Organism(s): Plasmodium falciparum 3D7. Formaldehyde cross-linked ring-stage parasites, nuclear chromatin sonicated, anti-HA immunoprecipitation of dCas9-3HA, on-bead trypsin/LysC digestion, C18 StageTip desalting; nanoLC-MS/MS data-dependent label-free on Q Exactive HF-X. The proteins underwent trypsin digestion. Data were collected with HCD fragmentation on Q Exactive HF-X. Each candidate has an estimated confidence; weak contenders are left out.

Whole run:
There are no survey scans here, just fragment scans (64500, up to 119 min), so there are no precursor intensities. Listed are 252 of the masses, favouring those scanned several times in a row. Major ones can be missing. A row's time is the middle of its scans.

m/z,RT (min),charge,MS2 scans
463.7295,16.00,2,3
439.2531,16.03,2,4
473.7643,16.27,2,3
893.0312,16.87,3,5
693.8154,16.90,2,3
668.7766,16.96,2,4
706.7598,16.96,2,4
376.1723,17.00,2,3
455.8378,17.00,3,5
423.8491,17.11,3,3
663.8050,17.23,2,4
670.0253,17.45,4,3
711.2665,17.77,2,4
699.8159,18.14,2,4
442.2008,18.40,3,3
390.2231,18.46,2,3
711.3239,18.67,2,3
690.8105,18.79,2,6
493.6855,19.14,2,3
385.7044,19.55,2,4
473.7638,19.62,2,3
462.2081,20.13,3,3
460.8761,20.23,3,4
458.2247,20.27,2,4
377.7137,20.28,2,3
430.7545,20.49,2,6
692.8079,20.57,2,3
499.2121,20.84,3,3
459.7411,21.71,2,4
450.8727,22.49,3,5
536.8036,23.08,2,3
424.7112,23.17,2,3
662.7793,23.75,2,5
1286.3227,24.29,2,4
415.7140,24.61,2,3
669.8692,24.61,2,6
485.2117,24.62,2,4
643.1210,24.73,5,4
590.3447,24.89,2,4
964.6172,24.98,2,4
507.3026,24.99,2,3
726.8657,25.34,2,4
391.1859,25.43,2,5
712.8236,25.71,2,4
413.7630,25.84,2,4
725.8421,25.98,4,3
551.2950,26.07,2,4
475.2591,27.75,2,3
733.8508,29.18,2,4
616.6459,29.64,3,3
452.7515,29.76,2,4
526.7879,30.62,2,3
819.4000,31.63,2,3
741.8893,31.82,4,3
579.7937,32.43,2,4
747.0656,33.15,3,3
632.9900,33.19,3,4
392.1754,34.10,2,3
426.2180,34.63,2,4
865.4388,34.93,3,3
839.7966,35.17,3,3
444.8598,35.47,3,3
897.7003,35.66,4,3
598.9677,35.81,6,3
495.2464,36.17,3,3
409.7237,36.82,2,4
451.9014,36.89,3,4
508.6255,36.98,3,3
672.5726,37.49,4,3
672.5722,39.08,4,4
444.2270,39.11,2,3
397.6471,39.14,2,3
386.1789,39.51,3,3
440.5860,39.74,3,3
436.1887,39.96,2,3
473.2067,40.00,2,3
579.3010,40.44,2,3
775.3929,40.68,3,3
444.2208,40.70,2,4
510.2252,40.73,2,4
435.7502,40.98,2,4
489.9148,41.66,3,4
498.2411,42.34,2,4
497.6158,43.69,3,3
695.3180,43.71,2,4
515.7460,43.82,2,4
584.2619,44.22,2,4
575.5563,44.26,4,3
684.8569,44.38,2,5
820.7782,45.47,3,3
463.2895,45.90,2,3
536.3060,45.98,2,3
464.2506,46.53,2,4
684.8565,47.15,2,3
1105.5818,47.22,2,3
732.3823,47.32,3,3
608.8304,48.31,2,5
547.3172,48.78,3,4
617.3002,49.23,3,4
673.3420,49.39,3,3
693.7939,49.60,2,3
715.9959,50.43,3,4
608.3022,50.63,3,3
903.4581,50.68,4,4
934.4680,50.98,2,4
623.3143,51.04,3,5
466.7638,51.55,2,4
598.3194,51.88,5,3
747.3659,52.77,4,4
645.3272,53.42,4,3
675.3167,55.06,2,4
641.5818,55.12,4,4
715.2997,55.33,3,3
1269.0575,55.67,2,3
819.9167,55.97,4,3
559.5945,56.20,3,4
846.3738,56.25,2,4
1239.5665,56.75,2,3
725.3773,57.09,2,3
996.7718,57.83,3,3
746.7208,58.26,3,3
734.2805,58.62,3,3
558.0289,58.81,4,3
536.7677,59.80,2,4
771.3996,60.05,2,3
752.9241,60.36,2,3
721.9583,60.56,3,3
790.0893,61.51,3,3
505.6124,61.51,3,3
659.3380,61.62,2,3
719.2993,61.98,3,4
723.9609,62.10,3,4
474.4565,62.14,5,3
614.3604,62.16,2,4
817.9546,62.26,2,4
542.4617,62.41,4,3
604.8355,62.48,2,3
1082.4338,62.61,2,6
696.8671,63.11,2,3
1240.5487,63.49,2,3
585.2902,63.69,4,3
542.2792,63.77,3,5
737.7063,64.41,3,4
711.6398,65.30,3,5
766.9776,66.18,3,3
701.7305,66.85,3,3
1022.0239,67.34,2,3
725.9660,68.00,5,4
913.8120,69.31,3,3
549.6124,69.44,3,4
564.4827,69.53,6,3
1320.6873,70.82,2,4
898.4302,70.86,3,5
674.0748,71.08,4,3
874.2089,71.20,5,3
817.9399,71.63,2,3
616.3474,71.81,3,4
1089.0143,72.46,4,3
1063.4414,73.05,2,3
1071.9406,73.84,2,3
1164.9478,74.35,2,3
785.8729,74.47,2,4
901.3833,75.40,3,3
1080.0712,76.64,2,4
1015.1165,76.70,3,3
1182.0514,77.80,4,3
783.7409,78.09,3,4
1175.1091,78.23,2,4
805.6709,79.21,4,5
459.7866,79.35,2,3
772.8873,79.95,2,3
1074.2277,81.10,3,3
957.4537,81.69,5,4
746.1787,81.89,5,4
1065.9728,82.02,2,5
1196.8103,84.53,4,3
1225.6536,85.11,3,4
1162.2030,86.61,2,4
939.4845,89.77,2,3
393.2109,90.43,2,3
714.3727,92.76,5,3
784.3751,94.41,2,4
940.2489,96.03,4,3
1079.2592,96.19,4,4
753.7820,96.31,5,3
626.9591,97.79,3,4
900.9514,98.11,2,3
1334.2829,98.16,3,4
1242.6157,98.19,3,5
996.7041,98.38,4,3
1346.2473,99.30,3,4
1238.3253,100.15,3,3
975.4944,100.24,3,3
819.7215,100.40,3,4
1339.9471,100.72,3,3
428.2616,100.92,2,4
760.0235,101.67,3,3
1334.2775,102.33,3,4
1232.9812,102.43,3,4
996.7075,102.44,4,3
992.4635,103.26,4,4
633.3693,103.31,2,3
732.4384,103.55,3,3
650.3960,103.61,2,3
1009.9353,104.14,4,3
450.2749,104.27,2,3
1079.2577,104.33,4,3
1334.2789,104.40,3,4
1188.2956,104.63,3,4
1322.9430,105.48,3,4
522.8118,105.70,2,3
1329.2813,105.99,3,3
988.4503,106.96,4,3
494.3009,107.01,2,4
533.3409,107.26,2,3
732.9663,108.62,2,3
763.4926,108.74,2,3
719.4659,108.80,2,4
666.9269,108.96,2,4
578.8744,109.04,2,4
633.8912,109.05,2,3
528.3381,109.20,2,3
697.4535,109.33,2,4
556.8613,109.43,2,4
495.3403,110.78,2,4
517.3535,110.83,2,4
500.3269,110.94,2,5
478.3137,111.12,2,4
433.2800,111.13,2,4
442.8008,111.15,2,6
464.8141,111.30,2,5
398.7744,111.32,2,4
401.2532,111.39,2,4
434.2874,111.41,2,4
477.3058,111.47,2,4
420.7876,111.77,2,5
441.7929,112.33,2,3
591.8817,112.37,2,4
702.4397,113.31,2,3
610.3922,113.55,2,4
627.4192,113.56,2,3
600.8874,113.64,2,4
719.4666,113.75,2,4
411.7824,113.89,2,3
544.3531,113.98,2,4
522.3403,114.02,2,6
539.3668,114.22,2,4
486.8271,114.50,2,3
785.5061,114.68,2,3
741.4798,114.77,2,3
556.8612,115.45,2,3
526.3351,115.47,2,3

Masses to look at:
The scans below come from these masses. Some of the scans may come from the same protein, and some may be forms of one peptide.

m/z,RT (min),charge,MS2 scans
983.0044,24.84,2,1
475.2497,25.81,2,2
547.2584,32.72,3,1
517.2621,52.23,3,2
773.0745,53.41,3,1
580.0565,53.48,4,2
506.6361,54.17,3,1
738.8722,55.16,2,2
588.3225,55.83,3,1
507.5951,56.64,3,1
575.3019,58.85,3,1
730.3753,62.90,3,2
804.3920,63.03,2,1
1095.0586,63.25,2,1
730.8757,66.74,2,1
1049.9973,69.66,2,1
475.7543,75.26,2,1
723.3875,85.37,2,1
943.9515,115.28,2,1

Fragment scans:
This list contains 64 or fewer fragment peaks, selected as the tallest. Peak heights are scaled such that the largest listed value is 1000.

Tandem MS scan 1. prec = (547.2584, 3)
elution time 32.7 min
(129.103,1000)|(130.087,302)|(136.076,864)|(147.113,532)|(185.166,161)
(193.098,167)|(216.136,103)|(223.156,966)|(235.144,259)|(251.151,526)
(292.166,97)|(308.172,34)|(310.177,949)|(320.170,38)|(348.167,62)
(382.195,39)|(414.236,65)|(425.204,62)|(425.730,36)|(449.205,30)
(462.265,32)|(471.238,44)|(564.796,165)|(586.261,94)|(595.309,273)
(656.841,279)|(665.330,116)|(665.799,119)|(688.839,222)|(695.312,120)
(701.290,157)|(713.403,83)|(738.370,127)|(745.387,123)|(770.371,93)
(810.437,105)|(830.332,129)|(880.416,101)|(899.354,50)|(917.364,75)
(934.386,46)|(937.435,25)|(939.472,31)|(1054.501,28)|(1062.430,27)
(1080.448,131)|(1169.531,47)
Fragment assignments: {"147.113": "y(1)", "310.177": "y(2)", "425.204": "y(3)", "595.309": "y(5)", "810.437": "y(7)", "939.472": "y(8)", "1054.501": "y(9)", "1169.531": "y(10)", "695.312": "y(12)²⁺", "251.151": "b(2)", "308.172": "b(3)", "471.238": "b(4)", "586.261": "b(5)", "701.290": "b(6)", "830.332": "b(7)", "917.364": "b(8)", "665.799": "b(12)²⁺", "129.103": "y(1)-H2O", "130.087": "y(1)-NH3", "292.166": "y(2)-H2O", "899.354": "b(8)-H2O", "223.156": "a(2)", "216.136": "internal SK", "414.236": "internal KGLD", "449.205": "internal IGYD", "136.076": "immonium Y"}
Proposed peptides:
1) HIGYDDESKGLDYK (prob. 0.99)

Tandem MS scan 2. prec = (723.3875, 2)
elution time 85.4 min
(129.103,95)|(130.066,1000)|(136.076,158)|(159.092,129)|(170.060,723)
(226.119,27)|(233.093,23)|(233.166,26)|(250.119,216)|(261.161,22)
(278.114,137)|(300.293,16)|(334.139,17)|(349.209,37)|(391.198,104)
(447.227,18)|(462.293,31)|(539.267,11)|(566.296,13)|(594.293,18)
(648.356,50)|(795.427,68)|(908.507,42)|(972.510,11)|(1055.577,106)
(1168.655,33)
Fragment assignments: {"349.209": "y(3)", "462.293": "y(4)", "648.356": "y(6)", "795.427": "y(7)", "908.507": "y(8)", "1055.577": "y(9)", "1168.655": "y(10)", "278.114": "b(2)", "391.198": "b(3)", "129.103": "y(1)-H2O", "250.119": "a(2)", "334.139": "internal FGE", "447.227": "internal IFGE", "136.076": "immonium Y"}
Proposed peptides:
1) NYIFIFGEITTK (prob. 0.99)

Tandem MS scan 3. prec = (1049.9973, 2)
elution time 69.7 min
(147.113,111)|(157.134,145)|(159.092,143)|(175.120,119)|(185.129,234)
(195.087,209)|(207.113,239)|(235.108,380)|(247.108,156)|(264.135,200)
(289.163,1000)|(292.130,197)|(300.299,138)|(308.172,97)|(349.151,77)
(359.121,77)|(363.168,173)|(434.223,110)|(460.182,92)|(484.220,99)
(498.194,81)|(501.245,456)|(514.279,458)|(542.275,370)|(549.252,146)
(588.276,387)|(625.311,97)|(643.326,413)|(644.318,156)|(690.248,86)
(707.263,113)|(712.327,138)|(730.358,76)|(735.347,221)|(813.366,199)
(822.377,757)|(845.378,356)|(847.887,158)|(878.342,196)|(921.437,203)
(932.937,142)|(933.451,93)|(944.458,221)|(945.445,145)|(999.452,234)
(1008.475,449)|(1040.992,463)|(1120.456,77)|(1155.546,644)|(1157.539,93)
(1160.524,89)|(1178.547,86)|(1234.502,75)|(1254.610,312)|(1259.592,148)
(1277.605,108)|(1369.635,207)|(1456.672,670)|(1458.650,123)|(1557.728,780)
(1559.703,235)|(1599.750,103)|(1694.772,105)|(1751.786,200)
Fragment assignments: {"175.120": "y(1)", "289.163": "y(2)", "501.245": "y(4)", "588.276": "y(5)", "735.347": "y(6)", "822.377": "y(7)", "921.437": "y(8)", "1008.475": "y(9)", "1155.546": "y(10)", "1254.610": "y(11)", "1369.635": "y(12)", "1456.672": "y(13)", "1557.728": "y(14)", "1694.772": "y(15)", "847.887": "y(15)²⁺", "1751.786": "y(16)", "932.937": "y(17)²⁺", "235.108": "b(2)", "542.275": "b(5)", "643.326": "b(6)", "730.358": "b(7)", "845.378": "b(8)", "944.458": "b(9)", "1178.547": "b(11)", "1277.605": "b(12)", "484.220": "y(4)-NH3", "625.311": "b(6)-H2O", "1160.524": "b(11)-H2O", "1259.592": "b(12)-H2O", "207.113": "a(2)", "514.279": "a(5)", "1040.992": "precursor-H2O²⁺", "195.087": "internal GH", "308.172": "internal IGH"}
Proposed peptides:
1) SFIGHTSDVFSVSFSPDNR (prob. 0.99)

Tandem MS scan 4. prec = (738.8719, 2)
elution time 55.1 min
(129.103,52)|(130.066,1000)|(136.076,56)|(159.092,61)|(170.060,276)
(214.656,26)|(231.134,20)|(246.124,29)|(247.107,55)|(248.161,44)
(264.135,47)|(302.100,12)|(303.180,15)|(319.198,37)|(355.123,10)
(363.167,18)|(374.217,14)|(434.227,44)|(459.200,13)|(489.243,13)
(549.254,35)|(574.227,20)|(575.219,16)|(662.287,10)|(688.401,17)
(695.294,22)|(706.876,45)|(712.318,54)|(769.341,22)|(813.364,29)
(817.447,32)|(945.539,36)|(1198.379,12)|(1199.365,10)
Fragment assignments: {"688.401": "y(6)", "817.447": "y(7)", "945.539": "y(8)", "355.123": "b(3)-CH4SO", "706.876": "precursor-CH4SO²⁺"}
Proposed peptides:
1) [Acetyl]-M[Oxidation]DNIKEAEISLR (prob. 0.90)

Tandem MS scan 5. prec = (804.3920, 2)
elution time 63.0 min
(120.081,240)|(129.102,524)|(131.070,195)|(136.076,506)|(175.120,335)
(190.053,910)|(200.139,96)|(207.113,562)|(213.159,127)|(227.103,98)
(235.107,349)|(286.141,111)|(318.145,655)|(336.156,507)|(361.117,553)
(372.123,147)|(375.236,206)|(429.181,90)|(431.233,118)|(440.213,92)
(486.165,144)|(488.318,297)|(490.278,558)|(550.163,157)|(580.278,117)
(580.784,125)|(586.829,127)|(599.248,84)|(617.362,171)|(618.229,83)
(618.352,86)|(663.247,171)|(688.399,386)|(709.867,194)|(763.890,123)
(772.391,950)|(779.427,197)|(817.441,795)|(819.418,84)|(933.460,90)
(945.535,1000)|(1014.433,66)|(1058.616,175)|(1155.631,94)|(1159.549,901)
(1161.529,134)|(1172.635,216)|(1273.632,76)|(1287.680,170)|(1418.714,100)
Compared with scan 4, the neutral mass is about 131.04 Da heavier. Shared peaks include that scan's y(6), y(7) and y(8).
Fragment assignments: {"175.120": "y(1)", "375.236": "y(3)", "488.318": "y(4)", "617.362": "y(5)", "688.399": "y(6)", "817.441": "y(7)", "945.535": "y(8)", "1058.616": "y(9)", "586.829": "y(10)²⁺", "1287.680": "y(11)", "1418.714": "y(12)", "709.867": "y(12)²⁺", "190.053": "b(1)", "550.163": "b(4)", "663.247": "b(5)", "1155.631": "y(10)-NH3", "372.123": "b(3)-CH4SO", "486.165": "b(4)-CH4SO", "599.248": "b(5)-CH4SO", "772.391": "precursor-CH4SO²⁺", "361.117": "internal MDN"}
Proposed peptides:
1) [Acetyl]-M[Oxidation]MDNIKEAEISLR (prob. 0.99)

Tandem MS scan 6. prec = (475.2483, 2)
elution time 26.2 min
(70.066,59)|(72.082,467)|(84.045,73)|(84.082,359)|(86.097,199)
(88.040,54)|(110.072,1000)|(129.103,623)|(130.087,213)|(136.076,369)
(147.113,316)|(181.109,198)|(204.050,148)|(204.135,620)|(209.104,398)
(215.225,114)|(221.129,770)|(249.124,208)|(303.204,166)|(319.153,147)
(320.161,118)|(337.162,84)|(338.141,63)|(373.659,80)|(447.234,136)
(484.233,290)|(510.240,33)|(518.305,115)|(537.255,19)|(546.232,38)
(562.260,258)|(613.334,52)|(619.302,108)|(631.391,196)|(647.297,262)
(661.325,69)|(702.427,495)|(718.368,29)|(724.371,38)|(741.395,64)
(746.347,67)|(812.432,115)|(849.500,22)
Fragment assignments: {"147.113": "y(1)", "204.135": "y(2)", "303.204": "y(3)", "613.334": "y(5)", "741.395": "y(6)", "812.432": "y(7)", "209.104": "b(2)", "337.162": "b(3)", "484.233": "b(4)", "647.297": "b(5)", "129.103": "y(1)-H2O", "130.087": "y(1)-NH3", "724.371": "y(6)-NH3", "319.153": "b(3)-H2O", "181.109": "a(2)", "619.302": "a(5)", "320.161": "internal YVG", "510.240": "internal AQFY", "72.082": "immonium V", "84.045": "immonium Q-NH3", "84.082": "immonium K-NH3", "110.072": "immonium H", "136.076": "immonium Y"}
Proposed peptides:
1) HAQFYVGK (prob. 0.99)

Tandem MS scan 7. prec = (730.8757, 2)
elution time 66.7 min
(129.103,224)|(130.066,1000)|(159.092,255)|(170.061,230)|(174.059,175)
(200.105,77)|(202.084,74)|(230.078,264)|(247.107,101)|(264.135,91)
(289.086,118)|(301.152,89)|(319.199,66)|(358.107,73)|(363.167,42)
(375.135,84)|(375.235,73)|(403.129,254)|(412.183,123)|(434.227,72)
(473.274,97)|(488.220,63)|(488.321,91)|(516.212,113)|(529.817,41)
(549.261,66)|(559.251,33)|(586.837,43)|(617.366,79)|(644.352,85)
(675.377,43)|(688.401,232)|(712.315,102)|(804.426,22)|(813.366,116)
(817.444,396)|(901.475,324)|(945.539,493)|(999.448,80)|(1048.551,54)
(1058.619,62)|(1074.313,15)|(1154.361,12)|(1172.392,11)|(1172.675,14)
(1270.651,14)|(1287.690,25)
Relative to scan 4, this peptide measures about 15.99 Da lighter. The peaks in common include scan 4's y(6), y(7) and y(8).
Fragment assignments: {"375.235": "y(3)", "488.321": "y(4)", "617.366": "y(5)", "688.401": "y(6)", "817.444": "y(7)", "945.539": "y(8)", "473.274": "y(8)²⁺", "1058.619": "y(9)", "529.817": "y(9)²⁺", "1172.675": "y(10)", "586.837": "y(10)²⁺", "1287.690": "y(11)", "644.352": "y(11)²⁺", "174.059": "b(1)", "289.086": "b(2)", "403.129": "b(3)", "516.212": "b(4)", "375.135": "a(3)", "488.220": "a(4)", "202.084": "internal DN-CO", "230.078": "internal DN"}
Proposed peptides:
1) [Acetyl]-MDNIKEAEISLR (prob. 0.99)

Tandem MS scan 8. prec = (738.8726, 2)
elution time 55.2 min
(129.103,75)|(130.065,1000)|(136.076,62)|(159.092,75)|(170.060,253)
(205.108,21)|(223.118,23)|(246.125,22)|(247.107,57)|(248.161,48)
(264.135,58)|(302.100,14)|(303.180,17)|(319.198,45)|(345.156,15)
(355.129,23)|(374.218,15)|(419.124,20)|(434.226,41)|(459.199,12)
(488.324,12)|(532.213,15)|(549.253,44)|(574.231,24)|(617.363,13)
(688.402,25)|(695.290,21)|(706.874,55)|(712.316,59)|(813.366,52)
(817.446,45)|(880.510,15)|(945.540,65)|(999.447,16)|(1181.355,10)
Same precursor as scan 4 and at about the same time. Recurring here: that scan's y(6), y(7) and y(8).
Fragment assignments: {"488.324": "y(4)", "617.363": "y(5)", "688.402": "y(6)", "817.446": "y(7)", "945.540": "y(8)", "419.124": "b(3)", "532.213": "b(4)", "355.129": "b(3)-CH4SO", "706.874": "precursor-CH4SO²⁺"}
Proposed peptides:
1) [Acetyl]-M[Oxidation]DNIKEAEISLR (prob. 0.90)

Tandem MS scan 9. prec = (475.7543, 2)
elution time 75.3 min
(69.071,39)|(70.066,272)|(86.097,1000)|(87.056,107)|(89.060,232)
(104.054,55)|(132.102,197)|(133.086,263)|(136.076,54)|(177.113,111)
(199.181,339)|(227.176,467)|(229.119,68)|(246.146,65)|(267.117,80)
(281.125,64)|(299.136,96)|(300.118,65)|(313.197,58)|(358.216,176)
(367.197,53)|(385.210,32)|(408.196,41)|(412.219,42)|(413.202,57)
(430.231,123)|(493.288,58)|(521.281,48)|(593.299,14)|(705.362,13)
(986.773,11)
Fragment assignments: {"132.102": "y(1)", "246.146": "y(2)", "430.231": "y(4)", "593.299": "y(5)", "227.176": "b(2)", "358.216": "b(3)", "521.281": "b(4)", "705.362": "b(6)", "229.119": "y(2)-NH3", "412.219": "y(4)-H2O", "413.202": "y(4)-NH3", "199.181": "a(2)", "493.288": "a(4)", "281.125": "internal PSN-H2O", "299.136": "internal PSN", "408.196": "internal LMY", "70.066": "immonium P", "86.097": "immonium L/I", "87.056": "immonium N", "104.054": "immonium M", "136.076": "immonium Y"}
Proposed peptides:
1) ILMYPSNI (prob. 0.99)

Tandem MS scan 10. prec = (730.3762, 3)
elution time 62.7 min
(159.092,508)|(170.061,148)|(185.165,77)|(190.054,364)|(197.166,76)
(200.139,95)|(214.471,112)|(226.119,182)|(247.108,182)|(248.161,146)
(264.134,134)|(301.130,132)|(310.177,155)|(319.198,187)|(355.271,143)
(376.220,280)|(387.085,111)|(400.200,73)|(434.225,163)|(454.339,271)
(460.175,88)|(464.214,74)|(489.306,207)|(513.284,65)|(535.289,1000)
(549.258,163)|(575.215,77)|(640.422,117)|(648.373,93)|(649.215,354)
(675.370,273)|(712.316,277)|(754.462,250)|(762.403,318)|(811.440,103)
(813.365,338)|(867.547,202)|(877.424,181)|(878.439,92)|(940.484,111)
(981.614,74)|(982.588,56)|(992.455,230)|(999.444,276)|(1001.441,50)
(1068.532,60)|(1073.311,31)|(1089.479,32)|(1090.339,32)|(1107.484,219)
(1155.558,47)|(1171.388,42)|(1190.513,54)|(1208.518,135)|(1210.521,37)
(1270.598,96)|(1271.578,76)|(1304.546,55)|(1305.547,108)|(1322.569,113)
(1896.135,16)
Fragment assignments: {"319.198": "y(3)", "376.220": "y(4)", "489.306": "y(5)", "675.370": "y(7)", "762.403": "y(8)", "877.424": "y(9)", "992.455": "y(10)", "1107.484": "y(11)", "1208.518": "y(12)", "1322.569": "y(13)", "355.271": "b(3)", "454.339": "b(4)", "640.422": "b(5)", "754.462": "b(6)", "867.547": "b(7)", "200.139": "y(2)-H2O", "1089.479": "y(11)-H2O", "1190.513": "y(12)-H2O", "1305.547": "y(13)-NH3", "400.200": "internal VWN", "513.284": "internal IVWN", "159.092": "immonium W"}
Proposed peptides:
1) KLIVWNINTDDDSGEIGTAK (prob. 0.99)

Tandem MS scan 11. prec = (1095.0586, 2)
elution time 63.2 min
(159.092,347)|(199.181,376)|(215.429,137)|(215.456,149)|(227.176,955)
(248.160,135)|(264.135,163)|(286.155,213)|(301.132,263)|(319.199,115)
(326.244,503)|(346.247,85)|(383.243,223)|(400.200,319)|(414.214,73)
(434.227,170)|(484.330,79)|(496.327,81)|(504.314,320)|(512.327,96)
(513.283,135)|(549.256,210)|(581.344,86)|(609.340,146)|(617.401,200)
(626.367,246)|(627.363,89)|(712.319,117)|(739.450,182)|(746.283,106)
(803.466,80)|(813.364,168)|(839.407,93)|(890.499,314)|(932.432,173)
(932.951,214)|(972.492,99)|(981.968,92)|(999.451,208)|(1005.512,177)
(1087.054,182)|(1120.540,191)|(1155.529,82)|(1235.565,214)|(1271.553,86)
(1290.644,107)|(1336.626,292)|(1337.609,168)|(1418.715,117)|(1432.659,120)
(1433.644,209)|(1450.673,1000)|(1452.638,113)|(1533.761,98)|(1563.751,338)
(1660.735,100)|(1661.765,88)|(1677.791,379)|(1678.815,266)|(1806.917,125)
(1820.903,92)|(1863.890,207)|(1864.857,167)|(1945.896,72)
Fragment assignments: {"346.247": "y(3)", "504.314": "y(5)", "617.401": "y(6)", "803.466": "y(8)", "890.499": "y(9)", "1005.512": "y(10)", "1120.540": "y(11)", "1235.565": "y(12)", "1336.626": "y(13)", "1450.673": "y(14)", "1563.751": "y(15)", "1677.791": "y(16)", "839.407": "y(16)²⁺", "1863.890": "y(17)", "932.432": "y(17)²⁺", "981.968": "y(18)²⁺", "227.176": "b(2)", "326.244": "b(3)", "512.327": "b(4)", "626.367": "b(5)", "739.450": "b(6)", "1432.659": "y(14)-H2O", "1433.644": "y(14)-NH3", "1945.896": "y(18)-NH3", "609.340": "b(5)-NH3", "199.181": "a(2)", "484.330": "a(4)", "286.155": "internal VW", "301.132": "internal WN", "400.200": "internal VWN", "414.214": "internal WNI", "513.283": "internal IVWN", "159.092": "immonium W"}
Proposed peptides:
1) LIVWNINTDDDSGEIGTAKK (prob. 0.99)

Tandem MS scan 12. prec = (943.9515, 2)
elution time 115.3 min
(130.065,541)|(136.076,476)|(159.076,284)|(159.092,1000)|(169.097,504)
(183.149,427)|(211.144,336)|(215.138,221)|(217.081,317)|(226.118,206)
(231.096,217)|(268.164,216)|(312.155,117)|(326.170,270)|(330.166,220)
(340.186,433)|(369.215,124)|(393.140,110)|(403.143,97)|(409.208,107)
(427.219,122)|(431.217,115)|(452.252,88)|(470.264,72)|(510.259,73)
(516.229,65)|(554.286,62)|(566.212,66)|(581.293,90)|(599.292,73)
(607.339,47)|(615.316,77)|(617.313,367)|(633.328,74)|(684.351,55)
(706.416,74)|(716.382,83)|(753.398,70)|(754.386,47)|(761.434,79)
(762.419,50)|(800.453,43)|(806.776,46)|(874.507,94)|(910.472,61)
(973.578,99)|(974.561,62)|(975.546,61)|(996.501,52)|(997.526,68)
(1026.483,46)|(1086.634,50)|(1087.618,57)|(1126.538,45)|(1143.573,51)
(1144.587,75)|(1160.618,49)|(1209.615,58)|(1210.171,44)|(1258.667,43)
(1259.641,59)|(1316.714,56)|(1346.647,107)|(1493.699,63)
Fragment assignments: none made
Proposed peptides: not identified

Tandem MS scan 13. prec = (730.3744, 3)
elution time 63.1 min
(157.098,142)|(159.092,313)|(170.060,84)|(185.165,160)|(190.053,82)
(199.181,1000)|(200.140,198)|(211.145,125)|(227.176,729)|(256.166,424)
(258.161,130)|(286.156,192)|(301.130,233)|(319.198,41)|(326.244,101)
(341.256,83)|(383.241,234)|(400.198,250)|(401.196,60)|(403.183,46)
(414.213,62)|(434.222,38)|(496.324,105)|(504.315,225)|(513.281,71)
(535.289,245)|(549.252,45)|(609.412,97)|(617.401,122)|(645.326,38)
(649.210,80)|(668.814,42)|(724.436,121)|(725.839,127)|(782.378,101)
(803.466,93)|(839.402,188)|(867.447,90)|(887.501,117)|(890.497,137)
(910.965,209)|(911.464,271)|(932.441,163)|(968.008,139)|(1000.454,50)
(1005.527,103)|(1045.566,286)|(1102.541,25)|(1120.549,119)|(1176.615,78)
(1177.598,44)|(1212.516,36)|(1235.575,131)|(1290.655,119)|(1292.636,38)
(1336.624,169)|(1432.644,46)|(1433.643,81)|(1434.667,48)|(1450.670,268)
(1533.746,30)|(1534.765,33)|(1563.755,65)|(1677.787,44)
The same neutral mass as scan 11, at another charge and at about the same time. Shared peaks include scan 11's y(11), y(12), y(13), y(14), y(15), y(16), y(16)²⁺ and y(17)²⁺.
Fragment assignments: {"504.315": "y(5)", "617.401": "y(6)", "803.466": "y(8)", "890.497": "y(9)", "1005.527": "y(10)", "1120.549": "y(11)", "1235.575": "y(12)", "1336.624": "y(13)", "668.814": "y(13)²⁺", "1450.670": "y(14)", "725.839": "y(14)²⁺", "1563.755": "y(15)", "782.378": "y(15)²⁺", "1677.787": "y(16)", "839.402": "y(16)²⁺", "932.441": "y(17)²⁺", "227.176": "b(2)", "326.244": "b(3)", "1102.541": "y(11)-H2O", "1432.644": "y(14)-H2O", "1433.643": "y(14)-NH3", "199.181": "a(2)", "200.140": "internal AK", "258.161": "internal VW-CO", "286.156": "internal VW", "301.130": "internal WN", "400.198": "internal VWN", "414.213": "internal WNI", "513.281": "internal IVWN", "159.092": "immonium W"}
Proposed peptides:
1) LIVWNINTDDDSGEIGTAKK (prob. 0.99)
Looks chimeric with: VGVISSIDKNMGTYDIIHVK (3+, m/z 730.39): b(2) 157.098, b(3) 256.166, y(3) 383.241, y(4) 496.324, y(5) 609.412, y(6) 724.436, y(7) 887.501, y(9) 1045.566, y(10) 1176.615, y(11) 1290.655

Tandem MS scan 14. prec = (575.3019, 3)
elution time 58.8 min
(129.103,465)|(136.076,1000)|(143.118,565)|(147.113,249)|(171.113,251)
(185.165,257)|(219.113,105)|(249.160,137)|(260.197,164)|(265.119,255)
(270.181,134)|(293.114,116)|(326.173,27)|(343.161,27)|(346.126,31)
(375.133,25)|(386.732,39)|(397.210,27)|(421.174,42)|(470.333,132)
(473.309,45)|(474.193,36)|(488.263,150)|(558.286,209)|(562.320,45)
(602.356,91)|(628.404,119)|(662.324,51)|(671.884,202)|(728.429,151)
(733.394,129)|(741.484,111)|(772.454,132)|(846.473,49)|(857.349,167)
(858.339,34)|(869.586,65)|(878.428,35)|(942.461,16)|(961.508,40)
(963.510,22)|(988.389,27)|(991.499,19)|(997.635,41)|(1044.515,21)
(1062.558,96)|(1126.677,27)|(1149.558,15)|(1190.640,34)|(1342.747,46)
Fragment assignments: {"147.113": "y(1)", "260.197": "y(2)", "473.309": "y(4)", "602.356": "y(5)", "733.394": "y(6)", "846.473": "y(7)", "961.508": "y(8)", "1062.558": "y(9)", "1190.640": "y(10)", "293.114": "b(2)", "421.174": "b(3)", "878.428": "b(7)", "991.499": "b(8)", "129.103": "y(1)-H2O", "265.119": "a(2)", "343.161": "internal ENV", "375.133": "internal MEN", "136.076": "immonium Y"}
Proposed peptides:
1) YEQLKTDLMENVIK (prob. 0.99)
Looks chimeric with: GIVISEEQKLGTPLLK (3+, m/z 575.68): b(2) 171.113, b(3) 270.181, y(4) 470.333, y(6) 628.404, y(7) 741.484, y(8) 869.586

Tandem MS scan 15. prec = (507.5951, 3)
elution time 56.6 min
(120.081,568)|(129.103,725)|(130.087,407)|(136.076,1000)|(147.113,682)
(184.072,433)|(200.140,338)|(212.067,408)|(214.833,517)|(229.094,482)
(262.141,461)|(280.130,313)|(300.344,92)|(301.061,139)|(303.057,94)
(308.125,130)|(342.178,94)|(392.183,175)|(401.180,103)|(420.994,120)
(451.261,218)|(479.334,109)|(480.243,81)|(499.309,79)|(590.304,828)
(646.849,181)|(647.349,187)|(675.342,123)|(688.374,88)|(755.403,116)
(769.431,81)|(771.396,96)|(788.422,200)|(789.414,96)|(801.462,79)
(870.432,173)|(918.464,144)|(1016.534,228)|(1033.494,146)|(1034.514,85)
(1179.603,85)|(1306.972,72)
Fragment assignments: {"147.113": "y(1)", "262.141": "y(2)", "675.342": "y(5)", "788.422": "y(6)", "451.261": "y(7)²⁺", "1016.534": "y(8)", "1179.603": "y(9)", "590.304": "y(9)²⁺", "646.849": "y(10)²⁺", "229.094": "b(2)", "342.178": "b(3)", "129.103": "y(1)-H2O", "130.087": "y(1)-NH3", "771.396": "y(6)-NH3", "212.067": "b(2)-NH3", "392.183": "internal IYD", "136.076": "immonium Y", "647.349": "y(10)²⁺ 13C"}
Proposed peptides:
1) NNIYDILRQEDK (prob. 0.99)

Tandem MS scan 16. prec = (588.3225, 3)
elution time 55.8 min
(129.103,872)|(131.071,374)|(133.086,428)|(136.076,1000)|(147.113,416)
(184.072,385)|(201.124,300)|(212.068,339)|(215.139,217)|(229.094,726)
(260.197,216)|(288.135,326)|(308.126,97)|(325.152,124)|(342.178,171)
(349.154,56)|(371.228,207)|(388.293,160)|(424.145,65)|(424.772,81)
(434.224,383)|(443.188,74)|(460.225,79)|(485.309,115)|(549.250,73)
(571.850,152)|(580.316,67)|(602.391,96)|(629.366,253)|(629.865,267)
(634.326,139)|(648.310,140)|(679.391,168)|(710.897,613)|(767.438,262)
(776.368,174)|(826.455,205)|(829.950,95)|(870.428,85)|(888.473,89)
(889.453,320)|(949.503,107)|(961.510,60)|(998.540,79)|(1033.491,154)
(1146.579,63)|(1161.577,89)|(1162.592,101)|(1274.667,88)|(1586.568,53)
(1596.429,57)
Fragment assignments: {"147.113": "y(1)", "260.197": "y(2)", "388.293": "y(3)", "571.850": "y(9)²⁺", "629.366": "y(10)²⁺", "710.897": "y(11)²⁺", "767.438": "y(12)²⁺", "229.094": "b(2)", "342.178": "b(3)", "129.103": "y(1)-H2O", "485.309": "y(4)-H2O", "212.068": "b(2)-NH3", "325.152": "b(3)-NH3", "136.076": "immonium Y", "629.865": "y(10)²⁺ 13C"}
Proposed peptides:
1) NNIYDILRQEDKIK via the M+1 peak (prob. 0.99)

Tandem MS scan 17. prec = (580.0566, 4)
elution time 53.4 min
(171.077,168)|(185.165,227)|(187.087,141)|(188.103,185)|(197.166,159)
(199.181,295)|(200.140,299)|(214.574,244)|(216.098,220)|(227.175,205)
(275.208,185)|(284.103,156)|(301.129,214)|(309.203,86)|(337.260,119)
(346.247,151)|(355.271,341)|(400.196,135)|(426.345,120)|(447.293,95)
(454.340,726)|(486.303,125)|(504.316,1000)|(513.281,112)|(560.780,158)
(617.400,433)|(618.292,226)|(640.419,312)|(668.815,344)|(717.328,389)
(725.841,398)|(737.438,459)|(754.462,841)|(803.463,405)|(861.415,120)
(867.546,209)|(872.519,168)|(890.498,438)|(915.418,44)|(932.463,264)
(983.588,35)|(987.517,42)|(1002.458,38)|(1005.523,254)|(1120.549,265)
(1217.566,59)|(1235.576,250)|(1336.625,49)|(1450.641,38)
Relative to scan 10, this peptide measures about 128.09 Da heavier. Recurring here: scan 10's b(3), b(4), b(5), b(6) and b(7). Shifted by that mass: that scan's y(3) to 447.293 (y(4) here), y(4) to 504.316 (y(5) here), y(5) to 617.400 (y(6) here), y(7) to 803.463 (y(8) here), y(8) to 890.498 (y(9) here).
Fragment assignments: {"275.208": "y(2)", "346.247": "y(3)", "447.293": "y(4)", "504.316": "y(5)", "617.400": "y(6)", "309.203": "y(6)²⁺", "803.463": "y(8)", "890.498": "y(9)", "1005.523": "y(10)", "1120.549": "y(11)", "560.780": "y(11)²⁺", "1235.576": "y(12)", "618.292": "y(12)²⁺", "1336.625": "y(13)", "668.815": "y(13)²⁺", "725.841": "y(14)²⁺", "355.271": "b(3)", "454.340": "b(4)", "640.419": "b(5)", "754.462": "b(6)", "867.546": "b(7)", "486.303": "y(5)-H2O", "987.517": "y(10)-H2O", "1217.566": "y(12)-H2O", "717.328": "y(14)-NH3²⁺", "337.260": "b(3)-H2O", "737.438": "b(6)-NH3", "426.345": "a(4)", "188.103": "internal NT-CO", "199.181": "internal LI-CO", "200.140": "internal AK", "216.098": "internal NT", "227.175": "internal LI", "301.129": "internal WN", "400.196": "internal VWN", "513.281": "internal IVWN"}
Proposed peptides:
1) KLIVWNINTDDDSGEIGTAKK (prob. 0.99)

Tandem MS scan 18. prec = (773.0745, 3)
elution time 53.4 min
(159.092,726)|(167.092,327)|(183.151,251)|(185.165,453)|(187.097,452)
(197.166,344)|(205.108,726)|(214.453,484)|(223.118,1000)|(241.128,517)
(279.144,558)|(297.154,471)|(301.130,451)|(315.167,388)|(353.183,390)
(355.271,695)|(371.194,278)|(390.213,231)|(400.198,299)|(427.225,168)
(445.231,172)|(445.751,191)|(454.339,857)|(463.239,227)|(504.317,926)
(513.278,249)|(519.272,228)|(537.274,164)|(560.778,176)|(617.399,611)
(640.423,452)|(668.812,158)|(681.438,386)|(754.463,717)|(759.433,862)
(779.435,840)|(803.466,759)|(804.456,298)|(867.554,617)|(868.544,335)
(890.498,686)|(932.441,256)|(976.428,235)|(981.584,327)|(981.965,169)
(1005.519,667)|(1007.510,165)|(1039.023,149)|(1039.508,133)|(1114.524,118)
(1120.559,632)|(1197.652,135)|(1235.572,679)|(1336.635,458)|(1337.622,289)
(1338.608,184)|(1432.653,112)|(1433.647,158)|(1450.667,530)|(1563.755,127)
Same neutral mass as scan 17, in a different charge state and at about the same time. The peaks in common include scan 17's y(8), y(9), y(10), y(11), y(11)²⁺, y(12), y(13) and y(13)²⁺.
Fragment assignments: {"504.317": "y(5)", "617.399": "y(6)", "803.466": "y(8)", "890.498": "y(9)", "445.751": "y(9)²⁺", "1005.519": "y(10)", "1120.559": "y(11)", "560.778": "y(11)²⁺", "1235.572": "y(12)", "1336.635": "y(13)", "668.812": "y(13)²⁺", "1450.667": "y(14)", "1563.755": "y(15)", "932.441": "y(17)²⁺", "981.965": "y(18)²⁺", "355.271": "b(3)", "454.339": "b(4)", "640.423": "b(5)", "754.463": "b(6)", "867.554": "b(7)", "981.584": "b(8)", "1197.652": "b(10)", "1432.653": "y(14)-H2O", "1433.647": "y(14)-NH3", "301.130": "internal WN", "400.198": "internal VWN", "159.092": "immonium W"}
Proposed peptides:
1) KLIVWNINTDDDSGEIGTAKK (prob. 0.99)

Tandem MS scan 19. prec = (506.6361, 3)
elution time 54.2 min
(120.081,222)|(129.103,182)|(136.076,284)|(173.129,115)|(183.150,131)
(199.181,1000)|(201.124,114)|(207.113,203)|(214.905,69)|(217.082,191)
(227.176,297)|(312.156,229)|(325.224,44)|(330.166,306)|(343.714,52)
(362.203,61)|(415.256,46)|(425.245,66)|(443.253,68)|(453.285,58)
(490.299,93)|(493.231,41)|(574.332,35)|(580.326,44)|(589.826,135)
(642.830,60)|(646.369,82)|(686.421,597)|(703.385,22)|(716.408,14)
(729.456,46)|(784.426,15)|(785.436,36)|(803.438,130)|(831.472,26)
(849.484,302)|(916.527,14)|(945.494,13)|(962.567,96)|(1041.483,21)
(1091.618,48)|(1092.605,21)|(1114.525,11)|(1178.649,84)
Fragment assignments: {"362.203": "y(3)", "490.299": "y(4)", "686.421": "y(6)", "343.714": "y(6)²⁺", "849.484": "y(7)", "425.245": "y(7)²⁺", "962.567": "y(8)", "1091.618": "y(9)", "1178.649": "y(10)", "589.826": "y(10)²⁺", "646.369": "y(11)²⁺", "227.176": "b(2)", "129.103": "y(1)-H2O", "831.472": "y(7)-H2O", "199.181": "a(2)", "173.129": "internal IS-CO", "201.124": "internal IS", "217.082": "internal SE", "312.156": "internal ISE-H2O", "325.224": "internal PVK", "330.166": "internal ISE", "443.253": "internal IISE", "453.285": "internal PVKQ", "493.231": "internal SEIY", "136.076": "immonium Y"}
Proposed peptides:
1) LIISEIYPVKQSK (prob. 0.99)

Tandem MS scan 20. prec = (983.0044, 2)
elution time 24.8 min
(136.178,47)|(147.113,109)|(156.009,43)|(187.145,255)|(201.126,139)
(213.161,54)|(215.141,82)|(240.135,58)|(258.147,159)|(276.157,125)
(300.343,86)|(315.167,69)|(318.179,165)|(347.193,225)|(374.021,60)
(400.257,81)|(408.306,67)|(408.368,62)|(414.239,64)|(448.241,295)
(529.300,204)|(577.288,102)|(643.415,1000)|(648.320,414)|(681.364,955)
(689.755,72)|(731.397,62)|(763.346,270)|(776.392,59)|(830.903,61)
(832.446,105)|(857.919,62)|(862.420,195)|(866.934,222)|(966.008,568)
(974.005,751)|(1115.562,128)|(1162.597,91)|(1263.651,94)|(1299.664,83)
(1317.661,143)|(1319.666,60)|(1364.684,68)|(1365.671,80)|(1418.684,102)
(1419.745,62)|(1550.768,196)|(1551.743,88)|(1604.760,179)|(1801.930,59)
Fragment assignments: none made
Proposed peptides: none found

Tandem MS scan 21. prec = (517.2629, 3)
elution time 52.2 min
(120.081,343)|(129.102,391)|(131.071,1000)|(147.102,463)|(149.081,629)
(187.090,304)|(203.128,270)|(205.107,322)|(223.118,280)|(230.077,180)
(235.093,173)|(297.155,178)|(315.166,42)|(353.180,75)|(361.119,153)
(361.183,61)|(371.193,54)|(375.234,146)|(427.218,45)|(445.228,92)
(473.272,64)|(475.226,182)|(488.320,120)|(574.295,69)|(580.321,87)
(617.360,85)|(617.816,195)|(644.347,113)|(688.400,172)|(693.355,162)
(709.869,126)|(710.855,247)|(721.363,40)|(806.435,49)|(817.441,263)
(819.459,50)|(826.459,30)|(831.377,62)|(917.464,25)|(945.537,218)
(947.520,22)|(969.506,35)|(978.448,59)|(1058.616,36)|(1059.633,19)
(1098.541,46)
Compared with scan 5, this peptide measures about 58.00 Da lighter. Shared peaks include scan 5's y(3), y(4), y(5), y(6), y(7), y(8), y(9) and y(12)²⁺.
Fragment assignments: {"375.234": "y(3)", "488.320": "y(4)", "617.360": "y(5)", "688.400": "y(6)", "817.441": "y(7)", "945.537": "y(8)", "473.272": "y(8)²⁺", "1058.616": "y(9)", "644.347": "y(11)²⁺", "709.869": "y(12)²⁺", "235.093": "a(2)"}
Proposed peptides:
1) MMDNIKEAEISLR (prob. 0.99)
Looks chimeric with: MWIRDEFVNGER (3+, m/z 517.92): y(3) 361.183, y(4) 475.226, y(5) 574.295, y(6) 721.363, b(6) 831.377, b(7) 978.448

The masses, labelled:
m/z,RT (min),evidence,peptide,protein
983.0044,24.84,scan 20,unassigned,-
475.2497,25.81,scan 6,HAQFYVGK,"60S ribosomal protein L35ae, putative (Q8IHT9)"
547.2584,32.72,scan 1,HIGYDDESKGLDYK,S-adenosylmethionine synthase (Q7K6A4)
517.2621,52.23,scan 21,MMDNIKEAEISLR,Receptor for activated c kinase (Q8IBA0)
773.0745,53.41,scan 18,KLIVWNINTDDDSGEIGTAKK,Receptor for activated c kinase (Q8IBA0)
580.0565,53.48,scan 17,KLIVWNINTDDDSGEIGTAKK,Receptor for activated c kinase (Q8IBA0)
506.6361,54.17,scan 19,LIISEIYPVKQSK,Receptor for activated c kinase (Q8IBA0)
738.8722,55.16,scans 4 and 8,[Acetyl]-M[Oxidation]DNIKEAEISLR,Receptor for activated c kinase (Q8IBA0)
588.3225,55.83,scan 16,NNIYDILRQEDKIK via the M+1 peak,Uncharacterized protein (Q8IJE1)
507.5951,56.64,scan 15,NNIYDILRQEDK,Uncharacterized protein (Q8IJE1)
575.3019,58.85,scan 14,YEQLKTDLMENVIK,S-adenosylmethionine synthase (Q7K6A4)
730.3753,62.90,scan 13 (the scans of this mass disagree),LIVWNINTDDDSGEIGTAKK,Receptor for activated c kinase (Q8IBA0)
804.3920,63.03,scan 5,[Acetyl]-M[Oxidation]MDNIKEAEISLR,Receptor for activated c kinase (Q8IBA0)
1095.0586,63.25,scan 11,LIVWNINTDDDSGEIGTAKK,Receptor for activated c kinase (Q8IBA0)
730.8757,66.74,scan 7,[Acetyl]-MDNIKEAEISLR,Receptor for activated c kinase (Q8IBA0)
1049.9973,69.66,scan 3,SFIGHTSDVFSVSFSPDNR,Receptor for activated c kinase (Q8IBA0)
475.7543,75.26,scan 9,ILMYPSNI,"60S ribosomal protein L35ae, putative (Q8IHT9)"
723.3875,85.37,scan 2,NYIFIFGEITTK,S-adenosylmethionine synthase (Q7K6A4)
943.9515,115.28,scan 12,unassigned,-

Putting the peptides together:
- Scans 1, 2 and 14: 3 peptides of S-adenosylmethionine synthase (PF3D7_0922200, Q7K6A4). These scans cover residues 56-67, 82-95 and 211-224 of its 402 residues.
- Scans 3, 4, 5, 7, 8, 10, 11, 13, 17, 18, 19 and 21: 7 peptides of Receptor for activated c kinase (PF3D7_0826700, Q8IBA0). These scans cover residues 1-13, 46-66, 109-127 and 274-286 of its 323 residues.
- Scans 6 and 9: 2 peptides of 60S ribosomal protein L35ae, putative (PF3D7_1142600, Q8IHT9). These scans cover residues 73-80 and 133-140 of its 140 residues.
- Scans 15 and 16: 2 peptides of Uncharacterized protein (PF3D7_1026000, Q8IJE1). These scans cover residues 5-18 of its 363 residues.